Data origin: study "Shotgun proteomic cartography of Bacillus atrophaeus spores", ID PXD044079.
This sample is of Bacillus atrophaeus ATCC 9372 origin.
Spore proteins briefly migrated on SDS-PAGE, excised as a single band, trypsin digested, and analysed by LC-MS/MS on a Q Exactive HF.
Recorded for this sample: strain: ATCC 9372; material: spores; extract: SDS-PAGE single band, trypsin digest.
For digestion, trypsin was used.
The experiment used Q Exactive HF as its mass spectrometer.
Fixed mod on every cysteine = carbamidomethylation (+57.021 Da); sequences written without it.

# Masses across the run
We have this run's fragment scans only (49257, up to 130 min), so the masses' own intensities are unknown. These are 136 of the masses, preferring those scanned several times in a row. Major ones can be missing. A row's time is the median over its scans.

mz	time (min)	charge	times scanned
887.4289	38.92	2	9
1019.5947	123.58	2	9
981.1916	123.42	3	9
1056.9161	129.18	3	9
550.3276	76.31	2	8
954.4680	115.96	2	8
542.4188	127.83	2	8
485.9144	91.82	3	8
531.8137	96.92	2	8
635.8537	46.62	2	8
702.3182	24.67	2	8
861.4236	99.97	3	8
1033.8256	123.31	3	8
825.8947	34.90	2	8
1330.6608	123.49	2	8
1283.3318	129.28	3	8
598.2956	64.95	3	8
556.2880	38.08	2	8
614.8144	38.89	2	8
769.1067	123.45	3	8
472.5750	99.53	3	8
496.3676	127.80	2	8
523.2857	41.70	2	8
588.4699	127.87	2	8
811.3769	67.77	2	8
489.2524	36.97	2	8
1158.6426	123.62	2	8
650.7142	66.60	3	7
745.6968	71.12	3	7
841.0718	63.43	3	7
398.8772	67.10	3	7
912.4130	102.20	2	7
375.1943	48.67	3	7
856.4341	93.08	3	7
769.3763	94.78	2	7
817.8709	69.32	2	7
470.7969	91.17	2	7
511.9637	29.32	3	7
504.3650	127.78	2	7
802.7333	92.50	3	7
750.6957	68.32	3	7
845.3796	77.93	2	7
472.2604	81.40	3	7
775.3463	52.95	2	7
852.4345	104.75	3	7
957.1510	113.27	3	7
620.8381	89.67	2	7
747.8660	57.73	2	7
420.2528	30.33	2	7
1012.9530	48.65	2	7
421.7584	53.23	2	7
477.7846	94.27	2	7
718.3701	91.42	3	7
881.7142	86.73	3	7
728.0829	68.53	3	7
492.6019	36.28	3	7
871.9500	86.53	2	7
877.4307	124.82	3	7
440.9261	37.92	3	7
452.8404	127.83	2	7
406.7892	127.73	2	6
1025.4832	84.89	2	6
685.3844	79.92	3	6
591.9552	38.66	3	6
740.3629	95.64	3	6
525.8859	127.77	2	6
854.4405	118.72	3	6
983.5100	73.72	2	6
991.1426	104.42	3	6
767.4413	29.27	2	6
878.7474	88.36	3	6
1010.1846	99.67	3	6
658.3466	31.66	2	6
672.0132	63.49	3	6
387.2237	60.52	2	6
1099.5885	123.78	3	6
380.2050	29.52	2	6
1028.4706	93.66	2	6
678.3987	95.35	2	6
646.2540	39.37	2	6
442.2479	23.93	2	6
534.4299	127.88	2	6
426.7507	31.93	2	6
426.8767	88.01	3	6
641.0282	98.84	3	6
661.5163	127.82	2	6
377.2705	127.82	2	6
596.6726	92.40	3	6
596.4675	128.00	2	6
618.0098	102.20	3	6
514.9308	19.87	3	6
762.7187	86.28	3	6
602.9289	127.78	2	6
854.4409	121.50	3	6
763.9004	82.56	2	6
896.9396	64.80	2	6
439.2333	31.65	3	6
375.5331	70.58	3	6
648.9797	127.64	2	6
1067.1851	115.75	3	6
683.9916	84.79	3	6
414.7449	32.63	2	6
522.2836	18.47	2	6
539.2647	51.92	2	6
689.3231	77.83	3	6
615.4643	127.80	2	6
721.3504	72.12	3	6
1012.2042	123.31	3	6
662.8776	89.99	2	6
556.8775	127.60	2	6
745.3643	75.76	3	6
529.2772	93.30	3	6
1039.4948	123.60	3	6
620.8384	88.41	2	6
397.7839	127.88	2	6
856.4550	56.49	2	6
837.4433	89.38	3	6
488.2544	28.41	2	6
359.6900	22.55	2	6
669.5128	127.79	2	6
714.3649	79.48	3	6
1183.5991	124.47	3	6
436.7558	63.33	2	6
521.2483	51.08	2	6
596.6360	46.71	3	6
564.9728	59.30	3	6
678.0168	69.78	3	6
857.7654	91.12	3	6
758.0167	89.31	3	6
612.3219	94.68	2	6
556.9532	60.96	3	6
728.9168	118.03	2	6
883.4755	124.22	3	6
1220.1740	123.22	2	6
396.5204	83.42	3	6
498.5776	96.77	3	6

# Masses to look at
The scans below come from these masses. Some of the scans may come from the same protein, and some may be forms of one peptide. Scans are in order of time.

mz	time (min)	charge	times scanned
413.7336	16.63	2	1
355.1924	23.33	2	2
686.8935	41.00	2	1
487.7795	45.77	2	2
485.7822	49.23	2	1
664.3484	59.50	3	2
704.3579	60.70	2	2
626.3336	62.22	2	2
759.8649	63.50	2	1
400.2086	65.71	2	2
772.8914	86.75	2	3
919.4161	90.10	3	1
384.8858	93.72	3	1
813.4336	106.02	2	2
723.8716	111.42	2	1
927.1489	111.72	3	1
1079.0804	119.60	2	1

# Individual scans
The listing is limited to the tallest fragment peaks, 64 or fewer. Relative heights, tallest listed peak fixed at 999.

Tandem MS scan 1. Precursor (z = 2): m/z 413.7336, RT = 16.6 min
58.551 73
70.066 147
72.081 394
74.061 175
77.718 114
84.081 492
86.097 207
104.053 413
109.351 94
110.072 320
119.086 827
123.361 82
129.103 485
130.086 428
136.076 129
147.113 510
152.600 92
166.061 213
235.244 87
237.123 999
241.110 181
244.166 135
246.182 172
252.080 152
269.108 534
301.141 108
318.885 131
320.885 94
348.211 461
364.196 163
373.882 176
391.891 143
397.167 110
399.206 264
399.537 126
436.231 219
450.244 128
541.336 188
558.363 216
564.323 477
Leading candidate: MHQALVK
Confidence: confident, 99%
Protein: Septum site-determining protein MinD (BATR1942_11760, A0ABN3ZBF1)
Peaks accounted for:
m/z 72.081: immonium V
m/z 84.081: immonium K-NH3
m/z 86.097: immonium L/I
m/z 104.053: immonium M
m/z 110.072: immonium H
m/z 129.103: y1-H2O
m/z 130.086: y1-NH3
m/z 147.113: y1
m/z 241.110: a2
m/z 246.182: y2
m/z 269.108: b2
m/z 348.211: y6++
m/z 397.167: b3
m/z 450.244: internal HQAL
m/z 541.336: y5-NH3
m/z 558.363: y5

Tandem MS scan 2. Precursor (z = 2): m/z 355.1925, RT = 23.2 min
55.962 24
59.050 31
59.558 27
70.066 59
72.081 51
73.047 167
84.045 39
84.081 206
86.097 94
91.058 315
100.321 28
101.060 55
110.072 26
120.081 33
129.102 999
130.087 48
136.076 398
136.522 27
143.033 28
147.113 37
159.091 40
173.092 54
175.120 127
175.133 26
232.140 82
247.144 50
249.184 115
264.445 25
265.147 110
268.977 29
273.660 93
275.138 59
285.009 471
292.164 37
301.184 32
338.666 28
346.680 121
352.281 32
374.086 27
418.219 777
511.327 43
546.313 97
Leading candidate: unknown

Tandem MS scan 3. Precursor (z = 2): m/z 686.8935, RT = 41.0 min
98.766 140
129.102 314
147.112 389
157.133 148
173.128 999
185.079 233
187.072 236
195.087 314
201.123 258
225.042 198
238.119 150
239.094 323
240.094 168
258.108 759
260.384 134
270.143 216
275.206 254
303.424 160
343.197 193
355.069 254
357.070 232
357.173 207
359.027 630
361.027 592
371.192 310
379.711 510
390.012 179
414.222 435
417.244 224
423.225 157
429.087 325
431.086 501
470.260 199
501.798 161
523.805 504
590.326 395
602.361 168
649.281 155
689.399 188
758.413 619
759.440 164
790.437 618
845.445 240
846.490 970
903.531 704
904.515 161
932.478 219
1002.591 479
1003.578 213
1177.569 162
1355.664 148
Leading candidate: GEAIVITSGKGGVGK
Confidence: confident, 99%
Protein: Septum site-determining protein MinD (BATR1942_11760, A0ABN3ZBF1)
Peaks accounted for:
m/z 129.102: y1-H2O
m/z 147.112: y1
m/z 187.072: b2
m/z 240.094: b3-H2O
m/z 258.108: b3
m/z 343.197: y4-NH3
m/z 371.192: b4
m/z 417.244: y5
m/z 470.260: b5
m/z 501.798: y11++
m/z 602.361: y7
m/z 689.399: y8
m/z 790.437: y9
m/z 903.531: y10
m/z 1002.591: y11

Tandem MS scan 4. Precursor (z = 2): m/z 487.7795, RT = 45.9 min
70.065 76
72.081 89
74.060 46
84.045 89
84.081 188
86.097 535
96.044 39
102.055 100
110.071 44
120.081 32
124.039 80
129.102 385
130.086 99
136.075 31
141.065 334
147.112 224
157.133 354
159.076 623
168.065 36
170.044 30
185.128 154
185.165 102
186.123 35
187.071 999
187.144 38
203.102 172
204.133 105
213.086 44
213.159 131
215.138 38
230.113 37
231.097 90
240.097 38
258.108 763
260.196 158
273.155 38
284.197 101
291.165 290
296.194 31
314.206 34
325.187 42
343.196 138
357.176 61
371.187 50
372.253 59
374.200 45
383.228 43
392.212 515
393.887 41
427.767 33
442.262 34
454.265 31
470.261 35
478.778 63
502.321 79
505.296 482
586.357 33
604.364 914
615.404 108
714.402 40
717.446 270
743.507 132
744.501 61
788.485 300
Against scan 3, the neutral mass is about 398.23 Da lighter. Shared peaks include scan 3's b2, b3, b4, b5 and y1. Shifted by that mass: scan 3's y7 to 204.133 (y2 here), y8 to 291.165 (y3 here), y9 to 392.212 (y4 here), y10 to 505.296 (y5 here), y11 to 604.364 (y6 here).
Leading candidate: GEAIVITSGK
Confidence: confident, 99%
Protein: Septum site-determining protein MinD (BATR1942_11760, A0ABN3ZBF1)
Peaks accounted for:
m/z 72.081: immonium V
m/z 74.060: immonium T
m/z 84.045: immonium E-H2O
m/z 84.081: immonium K-NH3
m/z 86.097: immonium L/I
m/z 102.055: immonium E
m/z 129.102: y1-H2O
m/z 130.086: y1-NH3
m/z 147.112: y1
m/z 157.133: internal AI-CO
m/z 159.076: a2
m/z 185.128: internal AI
m/z 185.165: internal IV-CO
m/z 186.123: y2-H2O
m/z 187.071: b2
m/z 187.144: internal IT-CO
m/z 204.133: y2
m/z 213.159: internal IV
m/z 215.138: internal IT
m/z 230.113: a3
m/z 240.097: b3-H2O
m/z 258.108: b3
m/z 273.155: y3-H2O
m/z 284.197: internal AIV
m/z 291.165: y3
m/z 296.194: internal VIT-H2O
m/z 314.206: internal VIT
m/z 343.196: a4
m/z 371.187: b4
m/z 374.200: y4-H2O
m/z 392.212: y4
m/z 442.262: a5
m/z 470.261: b5
m/z 505.296: y5
m/z 586.357: y6-H2O
m/z 604.364: y6
m/z 717.446: y7
m/z 788.485: y8

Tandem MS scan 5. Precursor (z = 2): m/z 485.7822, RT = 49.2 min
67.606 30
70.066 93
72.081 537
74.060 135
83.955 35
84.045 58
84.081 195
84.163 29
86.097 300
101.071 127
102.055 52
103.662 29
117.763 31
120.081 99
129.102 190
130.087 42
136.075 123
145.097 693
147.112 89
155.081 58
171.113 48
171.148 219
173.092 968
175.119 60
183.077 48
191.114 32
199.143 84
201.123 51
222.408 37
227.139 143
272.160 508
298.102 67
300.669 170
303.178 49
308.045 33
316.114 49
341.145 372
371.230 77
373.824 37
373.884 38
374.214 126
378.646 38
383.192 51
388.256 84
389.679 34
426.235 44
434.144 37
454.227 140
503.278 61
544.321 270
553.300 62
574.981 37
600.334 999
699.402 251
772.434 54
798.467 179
Leading candidate: TAVVPDQIK
Confidence: confident, 99%
Protein: Septum site-determining protein MinD (BATR1942_11760, A0ABN3ZBF1)
Peaks accounted for:
m/z 70.066: immonium P
m/z 72.081: immonium V
m/z 74.060: a1
m/z 84.045: immonium Q-NH3
m/z 84.081: immonium K-NH3
m/z 86.097: immonium L/I
m/z 101.071: immonium Q
m/z 129.102: y1-H2O
m/z 130.087: y1-NH3
m/z 145.097: a2
m/z 147.112: y1
m/z 155.081: b2-H2O
m/z 171.113: internal AV
m/z 171.148: internal VV-CO
m/z 173.092: b2
m/z 199.143: internal VV
m/z 272.160: b3
m/z 300.669: y5++
m/z 341.145: internal PDQ
m/z 371.230: b4
m/z 388.256: y3
m/z 454.227: internal PDQI
m/z 503.278: y4
m/z 600.334: y5
m/z 699.402: y6
m/z 798.467: y7
Further peaks fit a co-eluting peptide: EADIGIAGAR (2+), giving y1 175.119, y3 303.178, b3 316.114, y4 374.214, y6 544.321, y8 772.434

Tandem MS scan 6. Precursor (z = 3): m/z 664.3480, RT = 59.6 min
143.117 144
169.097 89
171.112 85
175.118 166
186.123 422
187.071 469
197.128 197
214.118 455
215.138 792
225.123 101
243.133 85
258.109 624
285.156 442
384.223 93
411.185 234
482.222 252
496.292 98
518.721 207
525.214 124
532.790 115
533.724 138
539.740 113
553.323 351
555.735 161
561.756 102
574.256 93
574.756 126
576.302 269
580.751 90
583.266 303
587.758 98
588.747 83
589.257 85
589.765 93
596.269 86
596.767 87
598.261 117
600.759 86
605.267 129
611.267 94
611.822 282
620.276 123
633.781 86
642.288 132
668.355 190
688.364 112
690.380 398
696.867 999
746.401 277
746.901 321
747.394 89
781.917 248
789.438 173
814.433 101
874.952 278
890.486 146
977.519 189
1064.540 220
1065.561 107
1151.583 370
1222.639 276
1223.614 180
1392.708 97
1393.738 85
Leading candidate: EIGEAVGLASSSTVHGHLAR
Confidence: confident, 99%
Protein: LexA repressor (lexA, A0ABM5LXG6)
Peaks accounted for:
m/z 143.117: internal IG-CO
m/z 171.112: internal IG
m/z 175.118: y1
m/z 187.071: internal GE
m/z 215.138: a2
m/z 225.123: b2-H2O
m/z 243.133: b2
m/z 258.109: internal GEA
m/z 411.185: b4-H2O
m/z 482.222: b5-H2O
m/z 496.292: y4
m/z 532.790: y10++
m/z 553.323: y5
m/z 576.302: y11++
m/z 611.822: y12++
m/z 668.355: y13++
m/z 688.364: y14-NH3++
m/z 690.380: y6
m/z 696.867: y14++
m/z 746.401: y15++
m/z 746.901: y15++ 13C
m/z 781.917: y16++
m/z 789.438: y7
m/z 874.952: y18++
m/z 890.486: y8
m/z 977.519: y9
m/z 1064.540: y10
m/z 1151.583: y11
m/z 1222.639: y12
m/z 1392.708: y14

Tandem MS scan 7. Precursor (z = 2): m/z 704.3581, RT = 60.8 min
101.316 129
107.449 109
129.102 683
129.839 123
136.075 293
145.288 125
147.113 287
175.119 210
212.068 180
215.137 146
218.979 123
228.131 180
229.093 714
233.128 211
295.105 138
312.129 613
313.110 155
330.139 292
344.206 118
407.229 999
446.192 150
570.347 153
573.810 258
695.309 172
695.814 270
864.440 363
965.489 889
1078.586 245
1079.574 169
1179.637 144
Leading candidate: NNTITSEQIPYK
Confidence: confident, 99%
Protein: Permease (BATR1942_18390, A0ABN3ZFQ2)
Peaks accounted for:
m/z 129.102: y1-H2O
m/z 136.075: immonium Y
m/z 147.113: y1
m/z 212.068: b2-NH3
m/z 215.137: internal TI
m/z 229.093: b2
m/z 312.129: b3-H2O
m/z 313.110: b3-NH3
m/z 330.139: b3
m/z 407.229: y3
m/z 864.440: y7
m/z 965.489: y8
m/z 1078.586: y9
m/z 1179.637: y10

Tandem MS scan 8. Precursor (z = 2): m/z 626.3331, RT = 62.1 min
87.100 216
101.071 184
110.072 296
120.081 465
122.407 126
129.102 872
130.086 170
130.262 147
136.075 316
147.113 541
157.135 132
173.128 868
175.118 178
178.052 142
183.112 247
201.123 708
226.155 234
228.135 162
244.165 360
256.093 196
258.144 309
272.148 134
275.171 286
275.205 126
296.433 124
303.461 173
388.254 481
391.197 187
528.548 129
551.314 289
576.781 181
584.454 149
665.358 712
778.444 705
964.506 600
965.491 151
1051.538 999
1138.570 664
Leading candidate: ISSGELNYIQK
Confidence: confident, 99%
Protein: Permease (BATR1942_18390, A0ABN3ZFQ2)
Peaks accounted for:
m/z 101.071: immonium Q
m/z 129.102: y1-H2O
m/z 130.086: y1-NH3
m/z 136.075: immonium Y
m/z 147.113: y1
m/z 173.128: a2
m/z 183.112: b2-H2O
m/z 201.123: b2
m/z 228.135: internal LN
m/z 258.144: y2-NH3
m/z 275.171: y2
m/z 388.254: y3
m/z 391.197: internal LNY
m/z 551.314: y4
m/z 665.358: y5
m/z 778.444: y6
m/z 964.506: y8
m/z 1051.538: y9
m/z 1138.570: y10

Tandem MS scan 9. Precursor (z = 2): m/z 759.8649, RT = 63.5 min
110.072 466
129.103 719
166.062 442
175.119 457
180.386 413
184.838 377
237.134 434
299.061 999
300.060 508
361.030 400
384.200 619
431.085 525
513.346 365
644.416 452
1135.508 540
Leading candidate: VHFVEQAEFCPR
Confidence: fairly confident, 90%
Protein: UPF0302 protein BATR1942_09160 (BATR1942_09160, A0ABM5LXZ7)
Peaks accounted for:
m/z 110.072: immonium H
m/z 175.119: y1
m/z 237.134: b2
m/z 384.200: b3
m/z 1135.508: y9

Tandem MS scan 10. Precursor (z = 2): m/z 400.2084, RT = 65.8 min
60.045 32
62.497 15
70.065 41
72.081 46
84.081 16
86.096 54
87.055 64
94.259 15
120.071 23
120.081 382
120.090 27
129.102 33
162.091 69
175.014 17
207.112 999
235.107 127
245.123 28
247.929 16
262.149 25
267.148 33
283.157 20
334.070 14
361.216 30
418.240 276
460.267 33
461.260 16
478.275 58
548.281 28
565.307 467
Leading candidate: SFFGVRS
Confidence: confident, 99%
Protein: Septum site-determining protein MinD (BATR1942_11760, A0ABN3ZBF1)
Peaks accounted for:
m/z 60.045: a1
m/z 72.081: immonium V
m/z 120.081: immonium F
m/z 207.112: a2
m/z 235.107: b2
m/z 245.123: y2-NH3
m/z 262.149: y2
m/z 283.157: y5++
m/z 361.216: y3
m/z 418.240: y4
m/z 460.267: internal FGVR
m/z 548.281: y5-NH3
m/z 565.307: y5

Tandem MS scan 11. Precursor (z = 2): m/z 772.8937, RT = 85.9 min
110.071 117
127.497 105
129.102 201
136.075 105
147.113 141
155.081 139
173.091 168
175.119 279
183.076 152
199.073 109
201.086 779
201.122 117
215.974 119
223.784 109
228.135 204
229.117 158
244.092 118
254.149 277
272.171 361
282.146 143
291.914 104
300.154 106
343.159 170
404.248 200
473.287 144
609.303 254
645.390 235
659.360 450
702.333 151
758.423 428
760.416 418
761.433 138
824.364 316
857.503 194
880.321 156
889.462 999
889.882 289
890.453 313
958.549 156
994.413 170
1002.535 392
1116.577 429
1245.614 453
Leading candidate: EAVENIEDLQSAVK
Confidence: confident, 99%
Protein: Spore coat protein (Outermost layer) (BATR1942_03515, A0ABN3Z7Z8)
Peaks accounted for:
m/z 129.102: y1-H2O
m/z 147.113: y1
m/z 173.091: a2
m/z 183.076: b2-H2O
m/z 201.086: b2
m/z 201.122: internal VE-CO
m/z 228.135: internal NI
m/z 229.117: internal VE
m/z 244.092: internal EN
m/z 282.146: b3-H2O
m/z 300.154: b3
m/z 343.159: internal VEN
m/z 404.248: y4
m/z 645.390: y6
m/z 760.416: y7
m/z 889.462: y8
m/z 1002.535: y9
m/z 1116.577: y10
m/z 1245.614: y11

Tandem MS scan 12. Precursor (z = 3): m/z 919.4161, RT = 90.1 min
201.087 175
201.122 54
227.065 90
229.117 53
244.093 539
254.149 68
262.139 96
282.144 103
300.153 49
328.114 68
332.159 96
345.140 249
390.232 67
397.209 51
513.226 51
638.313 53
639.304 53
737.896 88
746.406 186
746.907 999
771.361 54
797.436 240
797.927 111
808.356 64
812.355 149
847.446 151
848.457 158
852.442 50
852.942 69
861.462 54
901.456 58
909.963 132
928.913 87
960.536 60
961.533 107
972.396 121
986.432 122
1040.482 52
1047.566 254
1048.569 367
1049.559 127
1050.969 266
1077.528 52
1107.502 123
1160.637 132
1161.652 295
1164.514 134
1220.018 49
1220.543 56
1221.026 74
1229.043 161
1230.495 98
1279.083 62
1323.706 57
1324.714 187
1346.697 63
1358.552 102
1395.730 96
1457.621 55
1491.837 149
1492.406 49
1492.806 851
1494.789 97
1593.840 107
Relative to scan 11, this peptide measures about 1211.45 Da heavier. The peaks in common include that scan's b2 and b3. Shifted by that mass: that scan's y1 to 1358.552 (y11 here).
Leading candidate: EAVENIEDLQSAVKEECPTGCYSK
Confidence: confident, 99%
Protein: Spore coat protein (Outermost layer) (BATR1942_03515, A0ABN3Z7Z8)
Peaks accounted for:
m/z 201.087: b2
m/z 282.144: b3-H2O
m/z 300.153: b3
m/z 397.209: y3
m/z 638.313: b6-H2O
m/z 639.304: b6-NH3
m/z 808.356: y14++
m/z 812.355: y7
m/z 928.913: y16++
m/z 972.396: y8
m/z 986.432: y17++
m/z 1050.969: y18++
m/z 1107.502: y19++
m/z 1164.514: y20++
m/z 1220.543: y21-NH3++
m/z 1229.043: y21++
m/z 1230.495: y10
m/z 1358.552: y11
m/z 1457.621: y12
Further peaks fit a co-eluting peptide: DQTPAYLSLSQELKDK (2+), giving b2 244.093, y2 262.139, b3 345.140, y3 390.232, b5 513.226, y7 847.446, y8 960.536, y9 1047.566, y11 1323.706

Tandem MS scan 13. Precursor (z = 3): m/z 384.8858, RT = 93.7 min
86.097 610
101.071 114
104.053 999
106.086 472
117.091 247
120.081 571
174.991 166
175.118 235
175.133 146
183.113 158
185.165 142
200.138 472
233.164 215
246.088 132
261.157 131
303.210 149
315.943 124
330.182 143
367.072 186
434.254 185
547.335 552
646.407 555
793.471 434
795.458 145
Leading candidate: unknown

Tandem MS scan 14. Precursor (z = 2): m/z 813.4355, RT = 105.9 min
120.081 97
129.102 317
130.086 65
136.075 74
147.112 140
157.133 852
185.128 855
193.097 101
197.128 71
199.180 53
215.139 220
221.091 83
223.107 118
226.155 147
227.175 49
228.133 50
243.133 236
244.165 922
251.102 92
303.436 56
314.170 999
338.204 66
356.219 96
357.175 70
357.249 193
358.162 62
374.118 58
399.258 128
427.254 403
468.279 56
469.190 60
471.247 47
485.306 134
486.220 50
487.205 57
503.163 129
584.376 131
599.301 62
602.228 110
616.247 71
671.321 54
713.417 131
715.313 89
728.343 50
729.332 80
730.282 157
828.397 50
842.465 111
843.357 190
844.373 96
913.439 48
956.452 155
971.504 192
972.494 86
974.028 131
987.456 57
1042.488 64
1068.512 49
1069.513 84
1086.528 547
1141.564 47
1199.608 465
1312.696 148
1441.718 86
Leading candidate: AIEILDEEEVQIPK
Confidence: confident, 99%
Protein: LexA repressor (lexA, A0ABM5LXG6)
Peaks accounted for:
m/z 129.102: y1-H2O
m/z 130.086: y1-NH3
m/z 147.112: y1
m/z 157.133: a2
m/z 185.128: b2
m/z 199.180: internal IL-CO
m/z 215.139: internal IE-CO
m/z 226.155: y2-H2O
m/z 227.175: internal IL
m/z 228.133: internal VQ
m/z 243.133: internal IE
m/z 244.165: y2
m/z 314.170: b3
m/z 338.204: internal IEI-H2O
m/z 356.219: internal IEI
m/z 357.175: internal EVQ
m/z 357.249: y3
m/z 358.162: internal LDE
m/z 374.118: internal DEE
m/z 399.258: a4
m/z 427.254: b4
m/z 468.279: y4-NH3
m/z 471.247: internal EILD
m/z 485.306: y4
m/z 486.220: internal EEVQ
m/z 487.205: internal LDEE
m/z 503.163: internal DEEE
m/z 584.376: y5
m/z 713.417: y6
m/z 842.465: y7
m/z 971.504: y8
m/z 1042.488: b9
m/z 1068.512: y9-H2O
m/z 1086.528: y9
m/z 1141.564: b10
m/z 1199.608: y10
m/z 1312.696: y11

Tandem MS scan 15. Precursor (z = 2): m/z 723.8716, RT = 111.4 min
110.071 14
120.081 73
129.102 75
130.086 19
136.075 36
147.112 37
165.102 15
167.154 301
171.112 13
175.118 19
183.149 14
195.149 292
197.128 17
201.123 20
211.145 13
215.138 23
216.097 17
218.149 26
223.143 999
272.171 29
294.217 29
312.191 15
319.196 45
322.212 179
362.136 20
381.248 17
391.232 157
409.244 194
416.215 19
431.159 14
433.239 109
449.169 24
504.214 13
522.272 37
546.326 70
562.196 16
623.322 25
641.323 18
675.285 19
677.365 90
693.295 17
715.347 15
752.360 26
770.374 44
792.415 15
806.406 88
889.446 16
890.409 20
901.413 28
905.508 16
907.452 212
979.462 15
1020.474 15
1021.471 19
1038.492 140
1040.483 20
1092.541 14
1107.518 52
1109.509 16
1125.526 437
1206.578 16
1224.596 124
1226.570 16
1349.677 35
Leading candidate: unidentified

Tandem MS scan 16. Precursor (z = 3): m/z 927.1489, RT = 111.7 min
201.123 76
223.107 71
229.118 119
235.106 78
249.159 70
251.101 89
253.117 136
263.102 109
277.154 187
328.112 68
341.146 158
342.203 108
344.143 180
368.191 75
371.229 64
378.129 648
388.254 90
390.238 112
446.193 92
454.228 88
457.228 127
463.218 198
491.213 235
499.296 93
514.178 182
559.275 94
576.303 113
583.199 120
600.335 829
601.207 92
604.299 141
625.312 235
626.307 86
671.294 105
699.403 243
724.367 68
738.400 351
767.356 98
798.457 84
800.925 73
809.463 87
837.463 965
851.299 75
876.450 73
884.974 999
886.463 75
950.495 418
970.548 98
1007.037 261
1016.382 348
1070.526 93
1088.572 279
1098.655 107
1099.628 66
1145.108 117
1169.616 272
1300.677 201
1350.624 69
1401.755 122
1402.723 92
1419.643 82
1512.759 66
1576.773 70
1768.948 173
Relative to scan 5, this peptide measures about 1808.88 Da heavier. Shared peaks include scan 5's y3, y5 and y6.
Leading candidate: FDDLLYLMPAAQTSDKTAVVPDQIK
Confidence: confident, 99%
Protein: Septum site-determining protein MinD (BATR1942_11760, A0ABN3ZBF1)
Peaks accounted for:
m/z 201.123: internal DL-CO
m/z 229.118: internal DL
m/z 235.106: a2
m/z 249.159: internal LY-CO
m/z 263.102: b2
m/z 277.154: internal LY
m/z 341.146: internal PDQ
m/z 342.203: internal DLL
m/z 344.143: internal DDL
m/z 368.191: internal PAAQ
m/z 371.229: y3-NH3
m/z 378.129: b3
m/z 388.254: y3
m/z 390.238: internal LLY
m/z 454.228: internal PDQI
m/z 457.228: internal DDLL
m/z 463.218: a4
m/z 491.213: b4
m/z 576.303: a5
m/z 600.335: y5
m/z 604.299: b5
m/z 699.403: y6
m/z 767.356: b6
m/z 800.925: y15++
m/z 884.974: y17++
m/z 950.495: y18++
m/z 970.548: y9
m/z 1007.037: y19++
m/z 1088.572: y20++
m/z 1098.655: y10
m/z 1145.108: y21++
m/z 1401.755: y13
m/z 1768.948: y17
Further peaks fit a co-eluting peptide: GMLSHVLVPDDGESYSF (2+), giving y2 253.117, b6 625.312, b7 738.400, b8 837.463, y9 1016.382, b13 1350.624

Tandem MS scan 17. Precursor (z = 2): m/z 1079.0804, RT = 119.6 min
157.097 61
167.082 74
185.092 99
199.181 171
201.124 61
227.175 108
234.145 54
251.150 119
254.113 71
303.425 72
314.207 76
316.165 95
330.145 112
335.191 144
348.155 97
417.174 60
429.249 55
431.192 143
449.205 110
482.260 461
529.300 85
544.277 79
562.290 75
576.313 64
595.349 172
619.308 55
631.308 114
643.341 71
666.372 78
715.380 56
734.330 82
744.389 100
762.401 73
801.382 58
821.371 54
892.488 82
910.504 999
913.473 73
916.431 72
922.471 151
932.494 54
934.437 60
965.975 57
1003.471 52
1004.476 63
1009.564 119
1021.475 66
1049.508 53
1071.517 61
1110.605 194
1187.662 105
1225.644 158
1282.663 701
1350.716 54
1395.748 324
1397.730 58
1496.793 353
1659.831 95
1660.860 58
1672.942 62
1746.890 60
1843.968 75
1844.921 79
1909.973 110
Leading candidate: LLSPSYTLGDTVPFAIFTSK
Confidence: confident, 99%
Protein: Spore coat protein (Outermost layer) (BATR1942_03515, A0ABN3Z7Z8)
Peaks accounted for:
m/z 157.097: internal SP-CO
m/z 167.082: internal SP-H2O
m/z 185.092: internal SP
m/z 199.181: a2
m/z 201.124: internal LS
m/z 227.175: b2
m/z 234.145: y2
m/z 314.207: b3
m/z 316.165: internal PFA
m/z 330.145: internal PSY-H2O
m/z 335.191: y3
m/z 348.155: internal PSY
m/z 429.249: internal PFAI
m/z 449.205: internal PSYT
m/z 482.260: y4
m/z 576.313: internal PFAIF
m/z 595.349: y5
m/z 619.308: internal PSYTLG
m/z 643.341: b6-H2O
m/z 666.372: y6
m/z 744.389: b7-H2O
m/z 762.401: b7
m/z 892.488: y8-H2O
m/z 910.504: y8
m/z 913.473: y17-H2O++
m/z 922.471: y17++
m/z 932.494: b9
m/z 965.975: y18++
m/z 1009.564: y9
m/z 1110.605: y10
m/z 1225.644: y11
m/z 1282.663: y12
m/z 1395.748: y13
m/z 1496.793: y14
m/z 1659.831: y15
m/z 1746.890: y16
m/z 1843.968: y17

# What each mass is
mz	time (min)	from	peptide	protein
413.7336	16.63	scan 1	MHQALVK	Septum site-determining protein MinD (A0ABN3ZBF1)
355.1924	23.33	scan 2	not assigned	-
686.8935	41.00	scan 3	GEAIVITSGKGGVGK	Septum site-determining protein MinD (A0ABN3ZBF1)
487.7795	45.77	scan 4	GEAIVITSGK	Septum site-determining protein MinD (A0ABN3ZBF1)
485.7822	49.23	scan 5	TAVVPDQIK	Septum site-determining protein MinD (A0ABN3ZBF1)
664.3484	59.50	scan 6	EIGEAVGLASSSTVHGHLAR	lexA
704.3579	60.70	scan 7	NNTITSEQIPYK	Permease (A0ABN3ZFQ2)
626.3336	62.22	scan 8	ISSGELNYIQK	Permease (A0ABN3ZFQ2)
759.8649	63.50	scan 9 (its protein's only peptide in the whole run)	VHFVEQAEFCPR	UPF0302 protein BATR1942_09160 (A0ABM5LXZ7) (rests on one peptide)
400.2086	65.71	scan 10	SFFGVRS	Septum site-determining protein MinD (A0ABN3ZBF1)
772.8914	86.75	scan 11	EAVENIEDLQSAVK	Spore coat protein (Outermost layer) (A0ABN3Z7Z8)
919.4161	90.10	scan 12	EAVENIEDLQSAVKEECPTGCYSK	Spore coat protein (Outermost layer) (A0ABN3Z7Z8)
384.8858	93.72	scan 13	not assigned	-
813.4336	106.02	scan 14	AIEILDEEEVQIPK	lexA
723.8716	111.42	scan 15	not assigned	-
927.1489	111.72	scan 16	FDDLLYLMPAAQTSDKTAVVPDQIK	Septum site-determining protein MinD (A0ABN3ZBF1)
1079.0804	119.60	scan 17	LLSPSYTLGDTVPFAIFTSK	Spore coat protein (Outermost layer) (A0ABN3Z7Z8)

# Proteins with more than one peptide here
- Scans 1, 3, 4, 5, 10 and 16: 6 peptides of Septum site-determining protein MinD (BATR1942_11760, A0ABN3ZBF1). These scans cover residues 2-16, 70-76, 80-104 and 262-268 of its 268 residues.
- Scans 6 and 14: 2 peptides of LexA repressor (lexA, A0ABM5LXG6). These scans cover residues 30-49 and 65-78 of its 206 residues.
- Scans 7 and 8: 2 peptides of Permease (BATR1942_18390, A0ABN3ZFQ2). These scans cover residues 199-221 of its 429 residues.
- Scans 11, 12 and 17: 3 peptides of Spore coat protein (Outermost layer) (BATR1942_03515, A0ABN3Z7Z8). These scans cover residues 11-54 of its 146 residues.